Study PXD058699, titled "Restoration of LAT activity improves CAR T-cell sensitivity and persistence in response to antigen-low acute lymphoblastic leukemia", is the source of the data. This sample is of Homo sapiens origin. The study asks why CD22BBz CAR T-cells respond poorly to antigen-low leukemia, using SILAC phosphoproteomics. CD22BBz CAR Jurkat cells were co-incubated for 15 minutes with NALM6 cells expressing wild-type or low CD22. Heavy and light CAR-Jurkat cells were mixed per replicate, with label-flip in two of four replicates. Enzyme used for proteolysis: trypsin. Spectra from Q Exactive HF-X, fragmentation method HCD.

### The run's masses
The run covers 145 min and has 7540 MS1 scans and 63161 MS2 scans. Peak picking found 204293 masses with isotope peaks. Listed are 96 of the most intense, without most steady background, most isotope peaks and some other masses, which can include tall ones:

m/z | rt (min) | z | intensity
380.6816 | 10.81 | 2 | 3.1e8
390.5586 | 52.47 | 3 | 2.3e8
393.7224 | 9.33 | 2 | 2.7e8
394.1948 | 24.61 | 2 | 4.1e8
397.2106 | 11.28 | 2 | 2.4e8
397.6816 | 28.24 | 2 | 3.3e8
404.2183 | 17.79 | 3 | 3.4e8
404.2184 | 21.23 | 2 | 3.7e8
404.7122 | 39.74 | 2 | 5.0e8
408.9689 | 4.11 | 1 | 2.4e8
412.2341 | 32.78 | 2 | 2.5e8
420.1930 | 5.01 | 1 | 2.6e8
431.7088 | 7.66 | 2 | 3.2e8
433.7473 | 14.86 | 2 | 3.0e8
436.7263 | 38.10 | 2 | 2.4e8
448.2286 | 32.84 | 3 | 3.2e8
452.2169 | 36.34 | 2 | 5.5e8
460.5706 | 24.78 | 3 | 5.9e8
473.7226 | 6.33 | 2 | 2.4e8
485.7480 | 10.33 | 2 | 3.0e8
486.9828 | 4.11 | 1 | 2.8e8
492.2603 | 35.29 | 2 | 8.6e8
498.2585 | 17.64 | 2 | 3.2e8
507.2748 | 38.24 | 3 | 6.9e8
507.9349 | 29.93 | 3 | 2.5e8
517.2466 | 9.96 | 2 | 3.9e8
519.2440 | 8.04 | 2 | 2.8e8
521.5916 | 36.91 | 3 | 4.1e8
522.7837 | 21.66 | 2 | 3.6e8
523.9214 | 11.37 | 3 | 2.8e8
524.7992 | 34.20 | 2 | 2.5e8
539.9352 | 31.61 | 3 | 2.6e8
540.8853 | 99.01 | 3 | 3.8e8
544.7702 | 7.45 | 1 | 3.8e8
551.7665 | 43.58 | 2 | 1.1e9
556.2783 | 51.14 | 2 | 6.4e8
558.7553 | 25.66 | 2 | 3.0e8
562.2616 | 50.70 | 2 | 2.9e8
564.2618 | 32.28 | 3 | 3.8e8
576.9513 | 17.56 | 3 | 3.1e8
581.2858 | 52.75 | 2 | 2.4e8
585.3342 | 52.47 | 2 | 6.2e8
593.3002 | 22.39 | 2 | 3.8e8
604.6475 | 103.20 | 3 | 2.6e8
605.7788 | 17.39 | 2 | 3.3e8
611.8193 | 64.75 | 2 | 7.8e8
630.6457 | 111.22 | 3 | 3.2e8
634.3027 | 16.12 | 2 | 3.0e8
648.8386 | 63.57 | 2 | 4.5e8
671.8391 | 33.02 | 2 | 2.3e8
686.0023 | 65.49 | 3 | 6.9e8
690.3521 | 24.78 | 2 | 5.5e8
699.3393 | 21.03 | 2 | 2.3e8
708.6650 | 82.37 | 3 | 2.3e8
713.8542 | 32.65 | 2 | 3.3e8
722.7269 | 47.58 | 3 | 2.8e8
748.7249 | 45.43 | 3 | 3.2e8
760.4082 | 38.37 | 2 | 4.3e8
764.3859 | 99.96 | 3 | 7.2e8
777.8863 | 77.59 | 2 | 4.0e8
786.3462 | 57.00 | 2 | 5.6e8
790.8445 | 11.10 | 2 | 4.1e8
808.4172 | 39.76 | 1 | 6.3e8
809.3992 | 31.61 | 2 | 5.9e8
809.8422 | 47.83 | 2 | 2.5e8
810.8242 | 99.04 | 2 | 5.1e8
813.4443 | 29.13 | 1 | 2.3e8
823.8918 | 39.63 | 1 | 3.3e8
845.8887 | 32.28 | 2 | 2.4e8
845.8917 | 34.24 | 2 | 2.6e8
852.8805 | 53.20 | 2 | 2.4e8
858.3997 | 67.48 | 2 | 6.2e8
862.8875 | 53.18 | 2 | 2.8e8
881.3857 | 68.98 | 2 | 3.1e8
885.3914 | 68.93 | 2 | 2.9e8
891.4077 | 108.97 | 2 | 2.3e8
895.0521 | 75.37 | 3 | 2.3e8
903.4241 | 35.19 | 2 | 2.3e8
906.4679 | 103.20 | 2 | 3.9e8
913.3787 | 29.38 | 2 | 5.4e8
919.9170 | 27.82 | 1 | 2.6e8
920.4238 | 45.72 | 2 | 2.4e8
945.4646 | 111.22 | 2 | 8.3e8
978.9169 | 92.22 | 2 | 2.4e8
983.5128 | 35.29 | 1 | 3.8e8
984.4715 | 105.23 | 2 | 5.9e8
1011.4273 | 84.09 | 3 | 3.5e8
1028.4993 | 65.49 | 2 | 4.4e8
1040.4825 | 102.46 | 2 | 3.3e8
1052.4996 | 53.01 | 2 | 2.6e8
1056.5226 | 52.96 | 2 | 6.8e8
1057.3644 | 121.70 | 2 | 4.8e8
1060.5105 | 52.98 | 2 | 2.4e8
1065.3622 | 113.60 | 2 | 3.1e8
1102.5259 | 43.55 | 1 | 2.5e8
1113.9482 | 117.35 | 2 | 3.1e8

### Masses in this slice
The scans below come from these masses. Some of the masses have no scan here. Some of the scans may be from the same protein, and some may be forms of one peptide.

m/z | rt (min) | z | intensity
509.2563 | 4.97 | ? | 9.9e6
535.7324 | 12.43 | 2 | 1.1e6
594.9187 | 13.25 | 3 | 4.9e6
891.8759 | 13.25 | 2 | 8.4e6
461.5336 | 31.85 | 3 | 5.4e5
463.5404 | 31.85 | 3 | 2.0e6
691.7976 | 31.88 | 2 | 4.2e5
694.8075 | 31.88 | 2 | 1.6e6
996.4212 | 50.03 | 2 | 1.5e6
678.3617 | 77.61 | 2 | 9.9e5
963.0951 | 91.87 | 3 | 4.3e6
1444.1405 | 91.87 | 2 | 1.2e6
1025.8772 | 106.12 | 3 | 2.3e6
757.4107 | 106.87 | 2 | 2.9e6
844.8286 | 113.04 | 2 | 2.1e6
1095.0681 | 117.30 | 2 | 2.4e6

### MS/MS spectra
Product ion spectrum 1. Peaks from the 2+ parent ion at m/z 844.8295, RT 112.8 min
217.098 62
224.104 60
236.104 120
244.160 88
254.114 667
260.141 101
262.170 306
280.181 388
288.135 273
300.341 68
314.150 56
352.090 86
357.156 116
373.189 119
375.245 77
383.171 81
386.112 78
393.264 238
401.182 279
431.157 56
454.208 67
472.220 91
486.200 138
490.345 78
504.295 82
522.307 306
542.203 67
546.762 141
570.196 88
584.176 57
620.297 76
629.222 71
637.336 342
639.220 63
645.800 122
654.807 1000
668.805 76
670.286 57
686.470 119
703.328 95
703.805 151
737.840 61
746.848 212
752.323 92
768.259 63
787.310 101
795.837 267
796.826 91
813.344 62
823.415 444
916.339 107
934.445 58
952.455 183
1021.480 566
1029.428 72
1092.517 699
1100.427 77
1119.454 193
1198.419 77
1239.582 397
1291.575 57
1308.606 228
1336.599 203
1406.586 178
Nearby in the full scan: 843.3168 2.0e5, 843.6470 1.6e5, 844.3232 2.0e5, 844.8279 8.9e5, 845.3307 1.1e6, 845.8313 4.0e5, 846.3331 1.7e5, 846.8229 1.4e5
Identified fragments: 254.114 = b3-H3PO4 | 262.170 = y2-H2O | 280.181 = y2 | 352.090 = b3 | 386.112 = internal S(ph)FA | 393.264 = y3 | 401.182 = b4-H3PO4 | 431.157 = internal EWD | 472.220 = b5-H3PO4 | 504.295 = y4-H2O | 522.307 = y4 | 542.203 = a5 | 546.762 = y9-H3PO4 2+ | 570.196 = b5 | 637.336 = y5 | 639.220 = b6-H3PO4 | 752.323 = y12-H3PO4 2+ | 768.259 = b7-H3PO4 | 795.837 = parent-H3PO4 2+ | 823.415 = y6 | 934.445 = y7-H2O | 952.455 = y7 | 1021.480 = y8-H3PO4 | 1092.517 = y9-H3PO4 | 1119.454 = y8 | 1198.419 = b10-H3PO4 | 1239.582 = y10-H3PO4 | 1406.586 = y11-H3PO4
ID: SPS(ph)FAS(ph)EWDEIEK(+4)
P(correct): 0.90
Not ruled out: S(ph)PSFAS(ph)EWDEIEK(+4), probability 0.05

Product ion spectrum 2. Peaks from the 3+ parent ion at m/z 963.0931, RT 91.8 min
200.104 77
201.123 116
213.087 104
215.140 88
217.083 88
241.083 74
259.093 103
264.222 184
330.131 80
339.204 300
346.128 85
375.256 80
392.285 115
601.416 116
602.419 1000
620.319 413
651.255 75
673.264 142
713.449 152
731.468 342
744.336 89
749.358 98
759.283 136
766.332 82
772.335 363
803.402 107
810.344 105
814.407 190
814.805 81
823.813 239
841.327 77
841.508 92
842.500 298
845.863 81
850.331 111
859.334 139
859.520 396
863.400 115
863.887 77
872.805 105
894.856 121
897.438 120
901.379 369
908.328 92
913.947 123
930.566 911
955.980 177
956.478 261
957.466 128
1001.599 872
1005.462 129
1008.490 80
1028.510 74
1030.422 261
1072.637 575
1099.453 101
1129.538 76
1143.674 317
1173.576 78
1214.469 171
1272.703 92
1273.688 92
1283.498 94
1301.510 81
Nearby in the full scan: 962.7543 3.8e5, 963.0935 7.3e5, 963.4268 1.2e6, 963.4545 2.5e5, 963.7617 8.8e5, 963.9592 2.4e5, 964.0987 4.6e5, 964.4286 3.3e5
Identified fragments: 200.104 = internal AQ | 201.123 = a2 | 217.083 = internal SE | 241.083 = internal EE-H2O | 259.093 = internal EE | 264.222 = y2 | 330.131 = internal R(+6)S(ph) | 339.204 = internal PLQ | 346.128 = internal SEE | 375.256 = y3-NH3 | 392.285 = y3 | 602.419 = y5 | 651.255 = b11-H3PO4 2+ | 673.264 = b5 | 713.449 = y6-H2O | 731.468 = y6 | 759.283 = b13-H3PO4 2+ | 772.335 = b6 | 803.402 = b7-H3PO4 | 823.813 = b14-H3PO4 2+ | 841.508 = y7-H2O | 842.500 = y7-NH3 | 859.334 = b15-H3PO4 2+ | 859.520 = y7 | 872.805 = b14 2+ | 894.856 = b16-H3PO4 2+ | 901.379 = b7 | 908.328 = b15 2+ | 930.566 = y8 | 1001.599 = y9 | 1030.422 = b8 | 1072.637 = y10 | 1099.453 = b9-H3PO4 | 1143.674 = y11 | 1214.469 = b10-H3PO4 | 1272.703 = y12 | 1301.510 = b11-H3PO4
ID: DIR(+6)S(ph)DVEES(ph)DSSEEAAAAQEPLQLK(+4)
P(correct): 0.90
Not ruled out: DIR(+6)S(ph)DVEESDS(ph)SEEAAAAQEPLQLK(+4), probability 0.05

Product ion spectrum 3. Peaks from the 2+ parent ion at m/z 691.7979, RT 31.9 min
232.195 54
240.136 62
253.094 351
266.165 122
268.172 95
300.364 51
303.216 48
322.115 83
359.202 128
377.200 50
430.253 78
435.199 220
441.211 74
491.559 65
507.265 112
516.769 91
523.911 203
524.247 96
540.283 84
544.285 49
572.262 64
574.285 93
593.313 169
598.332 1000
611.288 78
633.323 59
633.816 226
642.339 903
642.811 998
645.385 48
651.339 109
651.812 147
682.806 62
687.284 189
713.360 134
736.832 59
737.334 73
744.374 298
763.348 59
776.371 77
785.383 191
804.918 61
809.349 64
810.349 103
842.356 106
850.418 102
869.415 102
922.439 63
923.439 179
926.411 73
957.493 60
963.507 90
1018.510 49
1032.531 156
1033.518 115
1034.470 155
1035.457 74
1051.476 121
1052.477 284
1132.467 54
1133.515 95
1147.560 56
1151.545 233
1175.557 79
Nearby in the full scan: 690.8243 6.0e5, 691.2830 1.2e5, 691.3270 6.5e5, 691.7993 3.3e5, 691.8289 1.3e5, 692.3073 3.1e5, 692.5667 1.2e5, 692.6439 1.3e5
Identified fragments: 240.136 = internal PAA | 253.094 = b2 | 322.115 = b3-H3PO4 | 359.202 = y3 | 435.199 = b4-H3PO4 | 516.769 = y10-H3PO4 2+ | 572.262 = b5-H3PO4 | 574.285 = y11-H3PO4 2+ | 598.332 = y6 | 642.811 = parent-H3PO4 2+ | 687.284 = b6-H3PO4 | 713.360 = y7 | 850.418 = y8 | 926.411 = b9-H3PO4 | 963.507 = y9 | 1032.531 = y10-H3PO4 | 1147.560 = y11-H3PO4
ID: HDS(ph)LHDPAAPSR
P(correct): 0.99

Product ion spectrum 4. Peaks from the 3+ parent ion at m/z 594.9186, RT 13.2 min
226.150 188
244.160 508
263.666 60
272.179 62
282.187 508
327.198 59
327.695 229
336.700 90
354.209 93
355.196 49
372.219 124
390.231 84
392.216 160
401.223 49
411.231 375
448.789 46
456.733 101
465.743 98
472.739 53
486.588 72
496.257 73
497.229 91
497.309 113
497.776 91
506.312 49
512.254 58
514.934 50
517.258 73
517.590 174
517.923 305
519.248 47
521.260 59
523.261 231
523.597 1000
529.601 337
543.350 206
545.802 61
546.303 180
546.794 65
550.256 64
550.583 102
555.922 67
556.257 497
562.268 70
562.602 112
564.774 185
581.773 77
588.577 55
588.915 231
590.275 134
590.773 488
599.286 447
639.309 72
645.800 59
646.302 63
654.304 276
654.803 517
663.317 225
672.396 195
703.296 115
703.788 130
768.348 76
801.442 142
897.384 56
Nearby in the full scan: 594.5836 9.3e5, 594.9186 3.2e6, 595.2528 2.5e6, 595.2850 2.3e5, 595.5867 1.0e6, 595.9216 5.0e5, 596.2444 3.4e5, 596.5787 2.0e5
Identified fragments: 244.160 = b2-H2O | 263.666 = y4-NH3 2+ | 272.179 = y4 2+ | 282.187 = y2 | 327.695 = y5-H2O 2+ | 336.700 = y5 2+ | 372.219 = b3-H2O | 390.231 = b3 | 392.216 = y6-H2O 2+ | 401.223 = y6 2+ | 411.231 = y3 | 456.733 = y7-H2O 2+ | 465.743 = y7 2+ | 521.260 = y8-H2O 2+ | 543.350 = y4 | 564.774 = y9-H3PO4 2+ | 588.915 = parent-H2O 3+ | 672.396 = y5 | 801.442 = y6
ID: EK(+4)QS(ph)S(ph)EEEEK(+4)ETR(+6)
P(correct): 0.99

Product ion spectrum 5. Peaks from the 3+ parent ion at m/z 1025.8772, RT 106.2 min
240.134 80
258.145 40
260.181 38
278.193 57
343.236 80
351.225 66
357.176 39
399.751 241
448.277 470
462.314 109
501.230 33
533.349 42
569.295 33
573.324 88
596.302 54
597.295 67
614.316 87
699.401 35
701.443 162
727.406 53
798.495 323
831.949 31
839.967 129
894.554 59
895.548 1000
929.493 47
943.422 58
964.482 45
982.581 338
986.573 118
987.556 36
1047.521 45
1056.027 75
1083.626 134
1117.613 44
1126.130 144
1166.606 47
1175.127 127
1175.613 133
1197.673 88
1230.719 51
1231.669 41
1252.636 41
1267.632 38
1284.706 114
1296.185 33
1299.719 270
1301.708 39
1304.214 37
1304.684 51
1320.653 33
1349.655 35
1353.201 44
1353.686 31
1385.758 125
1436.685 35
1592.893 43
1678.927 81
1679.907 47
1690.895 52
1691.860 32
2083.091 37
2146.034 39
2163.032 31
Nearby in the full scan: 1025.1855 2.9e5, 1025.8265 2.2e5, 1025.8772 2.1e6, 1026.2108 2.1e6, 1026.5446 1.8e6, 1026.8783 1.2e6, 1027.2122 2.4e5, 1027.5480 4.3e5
Identified fragments: 240.134 = b3-H2O | 258.145 = b3 | 260.181 = internal PR(+6) | 351.225 = y7 2+ | 357.176 = internal INE | 399.751 = y8 2+ | 448.277 = y9 2+ | 462.314 = y4 | 533.349 = y5 | 596.302 = b6-H2O | 597.295 = b6-NH3 | 614.316 = b6 | 699.401 = a7 | 701.443 = y7 | 727.406 = b7 | 798.495 = y8 | 839.967 = y17 2+ | 895.548 = y9 | 982.581 = y10 | 986.573 = b9 | 1047.521 = b19 2+ | 1083.626 = b10 | 1126.130 = y22-H3PO4 2+ | 1166.606 = y22-NH3 2+ | 1197.673 = y12 | 1284.706 = y13 | 1296.185 = y24 2+ | 1299.719 = b12-H3PO4 | 1304.214 = y25-H3PO4 2+ | 1353.201 = y25 2+ | 1385.758 = y14 | 1592.893 = b15-H3PO4 | 1678.927 = y17 | 2083.091 = b20-H3PO4
ID: LSGINEIPR(+6)PFS(ph)PPVTSNTSPPPAAPLAR(+6)
P(correct): 0.99

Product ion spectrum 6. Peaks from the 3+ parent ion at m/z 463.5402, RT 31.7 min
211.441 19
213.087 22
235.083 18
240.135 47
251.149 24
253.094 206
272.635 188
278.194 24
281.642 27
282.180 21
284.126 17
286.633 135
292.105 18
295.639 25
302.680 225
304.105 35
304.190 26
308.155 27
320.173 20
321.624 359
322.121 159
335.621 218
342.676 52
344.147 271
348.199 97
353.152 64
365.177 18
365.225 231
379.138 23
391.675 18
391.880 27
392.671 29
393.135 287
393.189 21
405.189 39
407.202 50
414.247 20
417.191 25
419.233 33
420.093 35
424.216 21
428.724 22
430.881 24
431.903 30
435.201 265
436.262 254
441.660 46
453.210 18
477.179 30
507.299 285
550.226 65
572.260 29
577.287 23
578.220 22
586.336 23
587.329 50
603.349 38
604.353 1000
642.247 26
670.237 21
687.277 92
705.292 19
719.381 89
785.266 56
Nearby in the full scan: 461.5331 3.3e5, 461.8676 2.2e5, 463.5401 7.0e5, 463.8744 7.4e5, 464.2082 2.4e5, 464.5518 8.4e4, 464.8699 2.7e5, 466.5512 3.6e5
Against scan 3, the neutral mass is about 6.02 Da heavier. Recurring here: that scan's b2. Moved by the same mass: scan 3's y3 to 365.225, y6 to 604.353, y7 to 719.381.
Identified fragments: 213.087 = internal DP | 235.083 = b2-H2O | 240.135 = internal PAA | 251.149 = internal LH | 253.094 = b2 | 284.126 = internal DPA | 286.633 = b5-H3PO4 2+ | 302.680 = y6 2+ | 335.621 = b5 2+ | 344.147 = b6-H3PO4 2+ | 348.199 = y3-NH3 | 365.225 = y3 | 392.671 = b7-H3PO4 2+ | 393.135 = b6 2+ | 419.233 = y4-NH3 | 420.093 = b3 | 428.724 = y8 2+ | 430.881 = parent-H3PO4 3+ | 435.201 = b4-H3PO4 | 436.262 = y4 | 441.660 = b7 2+ | 477.179 = b8 2+ | 507.299 = y5 | 572.260 = b5-H3PO4 | 577.287 = y11-H3PO4 2+ | 586.336 = y6-H2O | 587.329 = y6-NH3 | 604.353 = y6 | 670.237 = b5 | 719.381 = y7 | 785.266 = b6
ID: HDS(ph)LHDPAAPSR(+6)
P(correct): 0.99

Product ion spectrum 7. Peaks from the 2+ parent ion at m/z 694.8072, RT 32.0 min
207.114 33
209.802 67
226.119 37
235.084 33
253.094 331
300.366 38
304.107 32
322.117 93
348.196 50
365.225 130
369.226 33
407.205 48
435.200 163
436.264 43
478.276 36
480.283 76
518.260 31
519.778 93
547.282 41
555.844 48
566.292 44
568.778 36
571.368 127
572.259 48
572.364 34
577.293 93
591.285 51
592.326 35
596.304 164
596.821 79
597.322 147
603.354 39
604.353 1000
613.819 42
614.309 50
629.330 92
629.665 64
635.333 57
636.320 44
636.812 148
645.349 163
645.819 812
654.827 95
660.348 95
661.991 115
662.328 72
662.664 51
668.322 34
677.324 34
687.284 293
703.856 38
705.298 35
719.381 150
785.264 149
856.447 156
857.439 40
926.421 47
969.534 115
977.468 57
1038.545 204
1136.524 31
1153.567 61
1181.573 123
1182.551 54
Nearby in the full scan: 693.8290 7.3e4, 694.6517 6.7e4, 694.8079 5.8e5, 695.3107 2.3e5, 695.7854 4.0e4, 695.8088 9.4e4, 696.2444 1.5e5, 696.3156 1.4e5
Same neutral mass as scan 6, in a different charge state and at about the same time. The peaks in common include scan 6's b2, b6, y3, y4, y6 and y7.
Identified fragments: 235.084 = b2-H2O | 253.094 = b2 | 322.117 = b3-H3PO4 | 348.196 = y3-NH3 | 365.225 = y3 | 435.200 = b4-H3PO4 | 436.264 = y4 | 519.778 = y10-H3PO4 2+ | 572.259 = b5-H3PO4 | 577.293 = y11-H3PO4 2+ | 604.353 = y6 | 645.819 = parent-H3PO4 2+ | 687.284 = b6-H3PO4 | 719.381 = y7 | 785.264 = b6 | 856.447 = y8 | 926.421 = b9-H3PO4 | 969.534 = y9 | 1038.545 = y10-H3PO4 | 1136.524 = y10 | 1153.567 = y11-H3PO4
ID: HDS(ph)LHDPAAPSR(+6)
P(correct): 0.99

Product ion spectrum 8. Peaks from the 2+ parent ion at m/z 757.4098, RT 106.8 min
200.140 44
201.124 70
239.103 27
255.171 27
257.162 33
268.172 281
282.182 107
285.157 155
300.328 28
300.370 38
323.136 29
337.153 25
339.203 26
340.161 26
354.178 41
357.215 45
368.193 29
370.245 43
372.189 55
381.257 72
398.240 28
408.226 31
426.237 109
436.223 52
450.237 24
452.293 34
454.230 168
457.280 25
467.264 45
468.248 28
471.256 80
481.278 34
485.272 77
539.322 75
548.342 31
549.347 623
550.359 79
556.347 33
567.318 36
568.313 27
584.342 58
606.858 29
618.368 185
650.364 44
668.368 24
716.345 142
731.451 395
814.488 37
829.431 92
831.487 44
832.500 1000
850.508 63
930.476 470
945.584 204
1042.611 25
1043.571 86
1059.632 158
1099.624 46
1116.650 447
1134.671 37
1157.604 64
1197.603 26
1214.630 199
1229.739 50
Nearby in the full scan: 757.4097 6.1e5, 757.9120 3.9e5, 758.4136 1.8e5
Identified fragments: 201.124 = internal SI | 268.172 = y2 | 282.182 = b3-H2O | 285.157 = internal IGN | 339.203 = b4-H2O | 357.215 = b4 | 372.189 = internal SIGN | 381.257 = y3 | 398.240 = internal IGNI | 452.293 = y4 | 454.230 = b5-NH3 | 471.256 = b5 | 549.347 = y5 | 556.347 = a6 | 567.318 = b6-NH3 | 584.342 = b6 | 618.368 = y6-H3PO4 | 668.368 = b7-NH3 | 716.345 = y6 | 731.451 = y7-H3PO4 | 829.431 = y7 | 832.500 = y8-H3PO4 | 930.476 = y8 | 945.584 = y9-H3PO4 | 1043.571 = y9 | 1059.632 = y10-H3PO4 | 1116.650 = y11-H3PO4 | 1157.604 = y10 | 1197.603 = y11-NH3 | 1214.630 = y11 | 1229.739 = y12-H3PO4
ID: VSIGNITLS(ph)PAISR(+6)
P(correct): 0.99

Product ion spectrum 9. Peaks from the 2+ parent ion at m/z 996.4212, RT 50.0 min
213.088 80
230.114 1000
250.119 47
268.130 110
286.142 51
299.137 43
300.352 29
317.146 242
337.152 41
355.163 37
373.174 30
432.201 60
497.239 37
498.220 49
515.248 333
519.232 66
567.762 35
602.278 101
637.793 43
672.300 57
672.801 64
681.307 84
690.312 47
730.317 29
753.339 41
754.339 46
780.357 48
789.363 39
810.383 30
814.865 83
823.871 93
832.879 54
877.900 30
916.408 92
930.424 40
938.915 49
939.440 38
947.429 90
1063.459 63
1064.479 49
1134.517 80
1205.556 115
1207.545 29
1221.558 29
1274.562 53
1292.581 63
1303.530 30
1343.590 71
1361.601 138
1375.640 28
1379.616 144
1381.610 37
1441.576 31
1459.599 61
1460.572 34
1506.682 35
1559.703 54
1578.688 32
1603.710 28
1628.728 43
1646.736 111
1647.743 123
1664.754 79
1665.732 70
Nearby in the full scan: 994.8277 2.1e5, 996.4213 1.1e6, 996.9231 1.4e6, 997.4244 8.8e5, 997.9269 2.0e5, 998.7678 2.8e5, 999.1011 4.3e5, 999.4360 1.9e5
Identified fragments: 213.088 = y2-NH3 | 230.114 = y2 | 268.130 = internal SPT-H2O | 286.142 = internal SPT | 299.137 = y3-H2O | 317.146 = y3 | 373.174 = internal SSPT | 432.201 = b5-H2O | 497.239 = y5-H2O | 498.220 = y5-NH3 | 515.248 = y5 | 519.232 = b6-H3PO4 | 567.762 = b11-H3PO4 2+ | 602.278 = y6 | 690.312 = b14-H3PO4 2+ | 753.339 = b8-H3PO4 | 789.363 = b16-H3PO4 2+ | 832.879 = b17-H3PO4 2+ | 916.408 = b9-H3PO4 | 947.429 = parent-H3PO4 2+ | 1134.517 = b11-H3PO4 | 1205.556 = b12-H3PO4 | 1292.581 = b13-H3PO4 | 1303.530 = b12 | 1375.640 = y13 | 1379.616 = b14-H3PO4 | 1664.754 = b17-H3PO4
ID: ASPGHS(ph)PHYFAASSPTSPN
P(correct): 0.60
Not ruled out: AS(ph)PGHSPHYFAASSPTSPN, probability 0.35

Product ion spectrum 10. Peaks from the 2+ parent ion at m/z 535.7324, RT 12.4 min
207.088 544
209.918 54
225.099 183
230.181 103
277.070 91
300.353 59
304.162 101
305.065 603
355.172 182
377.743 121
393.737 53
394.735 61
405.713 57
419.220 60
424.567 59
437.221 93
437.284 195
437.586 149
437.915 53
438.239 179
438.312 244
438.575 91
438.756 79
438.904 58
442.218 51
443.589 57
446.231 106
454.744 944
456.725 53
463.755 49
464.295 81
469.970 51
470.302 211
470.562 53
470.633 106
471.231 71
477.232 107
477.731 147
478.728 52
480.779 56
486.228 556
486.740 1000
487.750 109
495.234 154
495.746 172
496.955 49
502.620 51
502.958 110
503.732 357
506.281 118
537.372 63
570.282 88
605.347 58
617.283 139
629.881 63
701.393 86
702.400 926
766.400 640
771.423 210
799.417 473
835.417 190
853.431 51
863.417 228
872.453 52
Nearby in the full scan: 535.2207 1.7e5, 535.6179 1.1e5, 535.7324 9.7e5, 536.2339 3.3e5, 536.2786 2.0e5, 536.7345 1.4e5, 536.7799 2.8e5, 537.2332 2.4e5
Identified fragments: 207.088 = b2-H3PO4 | 277.070 = a2 | 305.065 = b2 | 442.218 = y3 | 486.740 = parent-H3PO4 2+ | 503.732 = parent-CH4SO 2+ | 506.281 = y4-CH4SO | 570.282 = y4 | 605.347 = y5-CH4SO | 702.400 = y6-CH4SO | 766.400 = y6 | 835.417 = y7-H3PO4
ID: HS(ph)PVQM(ox)NR(+6)
P(correct): 0.99

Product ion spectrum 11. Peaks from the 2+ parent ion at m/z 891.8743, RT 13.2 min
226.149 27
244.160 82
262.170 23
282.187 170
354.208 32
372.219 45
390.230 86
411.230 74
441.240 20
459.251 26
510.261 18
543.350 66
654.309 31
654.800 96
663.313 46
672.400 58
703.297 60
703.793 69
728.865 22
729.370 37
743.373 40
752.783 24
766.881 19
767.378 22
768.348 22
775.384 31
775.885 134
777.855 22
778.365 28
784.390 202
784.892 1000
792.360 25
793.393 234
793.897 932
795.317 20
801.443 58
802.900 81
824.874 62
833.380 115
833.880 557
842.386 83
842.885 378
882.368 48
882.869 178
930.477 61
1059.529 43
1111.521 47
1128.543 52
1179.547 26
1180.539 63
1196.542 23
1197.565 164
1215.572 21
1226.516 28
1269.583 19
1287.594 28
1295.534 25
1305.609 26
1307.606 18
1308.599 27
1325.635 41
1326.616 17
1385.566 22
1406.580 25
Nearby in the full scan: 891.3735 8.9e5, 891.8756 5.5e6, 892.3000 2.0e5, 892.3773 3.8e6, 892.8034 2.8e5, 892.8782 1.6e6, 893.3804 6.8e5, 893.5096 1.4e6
Same neutral mass as scan 4, at another charge and at about the same time. The peaks in common include that scan's b3, y2, y3, y4, y5 and y6.
Identified fragments: 244.160 = b2-H2O | 262.170 = b2 | 282.187 = y2 | 372.219 = b3-H2O | 390.230 = b3 | 411.230 = y3 | 459.251 = b4-H3PO4 | 543.350 = y4 | 672.400 = y5 | 752.783 = y11-NH3 2+ | 778.365 = y12-H3PO4 2+ | 801.443 = y6 | 842.885 = parent-H3PO4 2+ | 882.869 = parent-H2O 2+ | 930.477 = y7 | 1059.529 = y8 | 1128.543 = y9-H3PO4 | 1226.516 = y9 | 1295.534 = y10-H3PO4
ID: EK(+4)QS(ph)S(ph)EEEEK(+4)ETR(+6)
P(correct): 0.99

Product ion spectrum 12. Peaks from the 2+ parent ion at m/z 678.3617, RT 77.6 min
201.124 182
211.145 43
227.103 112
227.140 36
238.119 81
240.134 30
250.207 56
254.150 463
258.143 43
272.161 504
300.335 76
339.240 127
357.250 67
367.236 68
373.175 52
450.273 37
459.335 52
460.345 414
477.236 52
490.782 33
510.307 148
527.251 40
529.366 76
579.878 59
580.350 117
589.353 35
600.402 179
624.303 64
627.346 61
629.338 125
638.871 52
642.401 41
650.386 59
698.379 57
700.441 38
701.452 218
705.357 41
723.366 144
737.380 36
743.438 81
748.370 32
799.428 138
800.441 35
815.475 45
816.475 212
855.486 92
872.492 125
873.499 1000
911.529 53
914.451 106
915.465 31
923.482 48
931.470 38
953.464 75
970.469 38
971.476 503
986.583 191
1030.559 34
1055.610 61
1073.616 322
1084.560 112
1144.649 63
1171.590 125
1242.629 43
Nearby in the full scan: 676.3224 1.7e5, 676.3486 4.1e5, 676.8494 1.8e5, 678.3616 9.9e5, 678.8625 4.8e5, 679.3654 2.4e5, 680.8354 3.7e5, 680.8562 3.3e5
Identified fragments: 201.124 = internal SL | 211.145 = internal PL | 240.134 = internal SLG-H2O | 250.207 = y2 | 254.150 = b3-H2O | 258.143 = internal SLG | 272.161 = b3 | 367.236 = b4-H2O | 373.175 = internal SLGD | 460.345 = y4 | 477.236 = y9-H2O 2+ | 529.366 = y5-H3PO4 | 600.402 = y6-H3PO4 | 627.346 = y5 | 698.379 = y6 | 701.452 = y7-H3PO4 | 799.428 = y7 | 816.475 = y8-H3PO4 | 873.499 = y9-H3PO4 | 914.451 = y8 | 953.464 = y9-H2O | 971.476 = y9 | 986.583 = y10-H3PO4 | 1073.616 = y11-H3PO4 | 1084.560 = y10 | 1144.649 = y12-H3PO4 | 1171.590 = y11 | 1242.629 = y12
ID: LASLGDTAS(ph)PLVK(+4)
P(correct): 0.99

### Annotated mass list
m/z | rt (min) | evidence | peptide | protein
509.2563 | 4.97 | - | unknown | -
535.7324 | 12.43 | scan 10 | HS(ph)PVQM(ox)NR(+6) | FCHO2
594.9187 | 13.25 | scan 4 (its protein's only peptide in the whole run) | EK(+4)QS(ph)S(ph)EEEEK(+4)ETR(+6) | SLC39A7 (rests on one peptide)
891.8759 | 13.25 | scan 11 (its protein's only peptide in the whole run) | EK(+4)QS(ph)S(ph)EEEEK(+4)ETR(+6) | SLC39A7 (rests on one peptide)
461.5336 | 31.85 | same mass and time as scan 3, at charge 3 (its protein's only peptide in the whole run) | HDS(ph)LHDPAAPSR | ANKS1A (rests on one peptide)
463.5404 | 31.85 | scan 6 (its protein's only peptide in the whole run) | HDS(ph)LHDPAAPSR(+6) | ANKS1A (rests on one peptide)
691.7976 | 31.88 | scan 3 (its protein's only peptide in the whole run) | HDS(ph)LHDPAAPSR | ANKS1A (rests on one peptide)
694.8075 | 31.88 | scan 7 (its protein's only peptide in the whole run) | HDS(ph)LHDPAAPSR(+6) | ANKS1A (rests on one peptide)
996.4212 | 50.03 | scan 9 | ASPGHS(ph)PHYFAASSPTSPN (site uncertain) | NUP210
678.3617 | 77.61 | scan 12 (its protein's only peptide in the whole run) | LASLGDTAS(ph)PLVK(+4) | ARHGAP11A (rests on one peptide)
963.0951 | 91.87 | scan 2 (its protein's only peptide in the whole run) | DIR(+6)S(ph)DVEES(ph)DSSEEAAAAQEPLQLK(+4) (site uncertain) | CERS4 (rests on one peptide)
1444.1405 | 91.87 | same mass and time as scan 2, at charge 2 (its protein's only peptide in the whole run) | DIR(+6)S(ph)DVEES(ph)DSSEEAAAAQEPLQLK(+4) (site uncertain) | CERS4 (rests on one peptide)
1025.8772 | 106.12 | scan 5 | LSGINEIPR(+6)PFS(ph)PPVTSNTSPPPAAPLAR(+6) | FCHO2
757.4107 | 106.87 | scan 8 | VSIGNITLS(ph)PAISR(+6) | FCHO2
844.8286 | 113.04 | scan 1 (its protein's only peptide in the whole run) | SPS(ph)FAS(ph)EWDEIEK(+4) (site uncertain) | ANKS1A (rests on one peptide)
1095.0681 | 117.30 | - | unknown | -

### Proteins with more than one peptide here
- Scans 1, 3, 6 and 7: 2 peptides of Ankyrin repeat and SAM domain-containing protein 1A (ANKS1A, Q92625). These scans cover residues 661-673 and 885-896 of its 1134 residues.
- Scans 5, 8 and 10: 3 peptides of F-BAR domain only protein 2 (FCHO2, Q0JRZ9). These scans cover residues 379-400 and 477-505 of its 810 residues.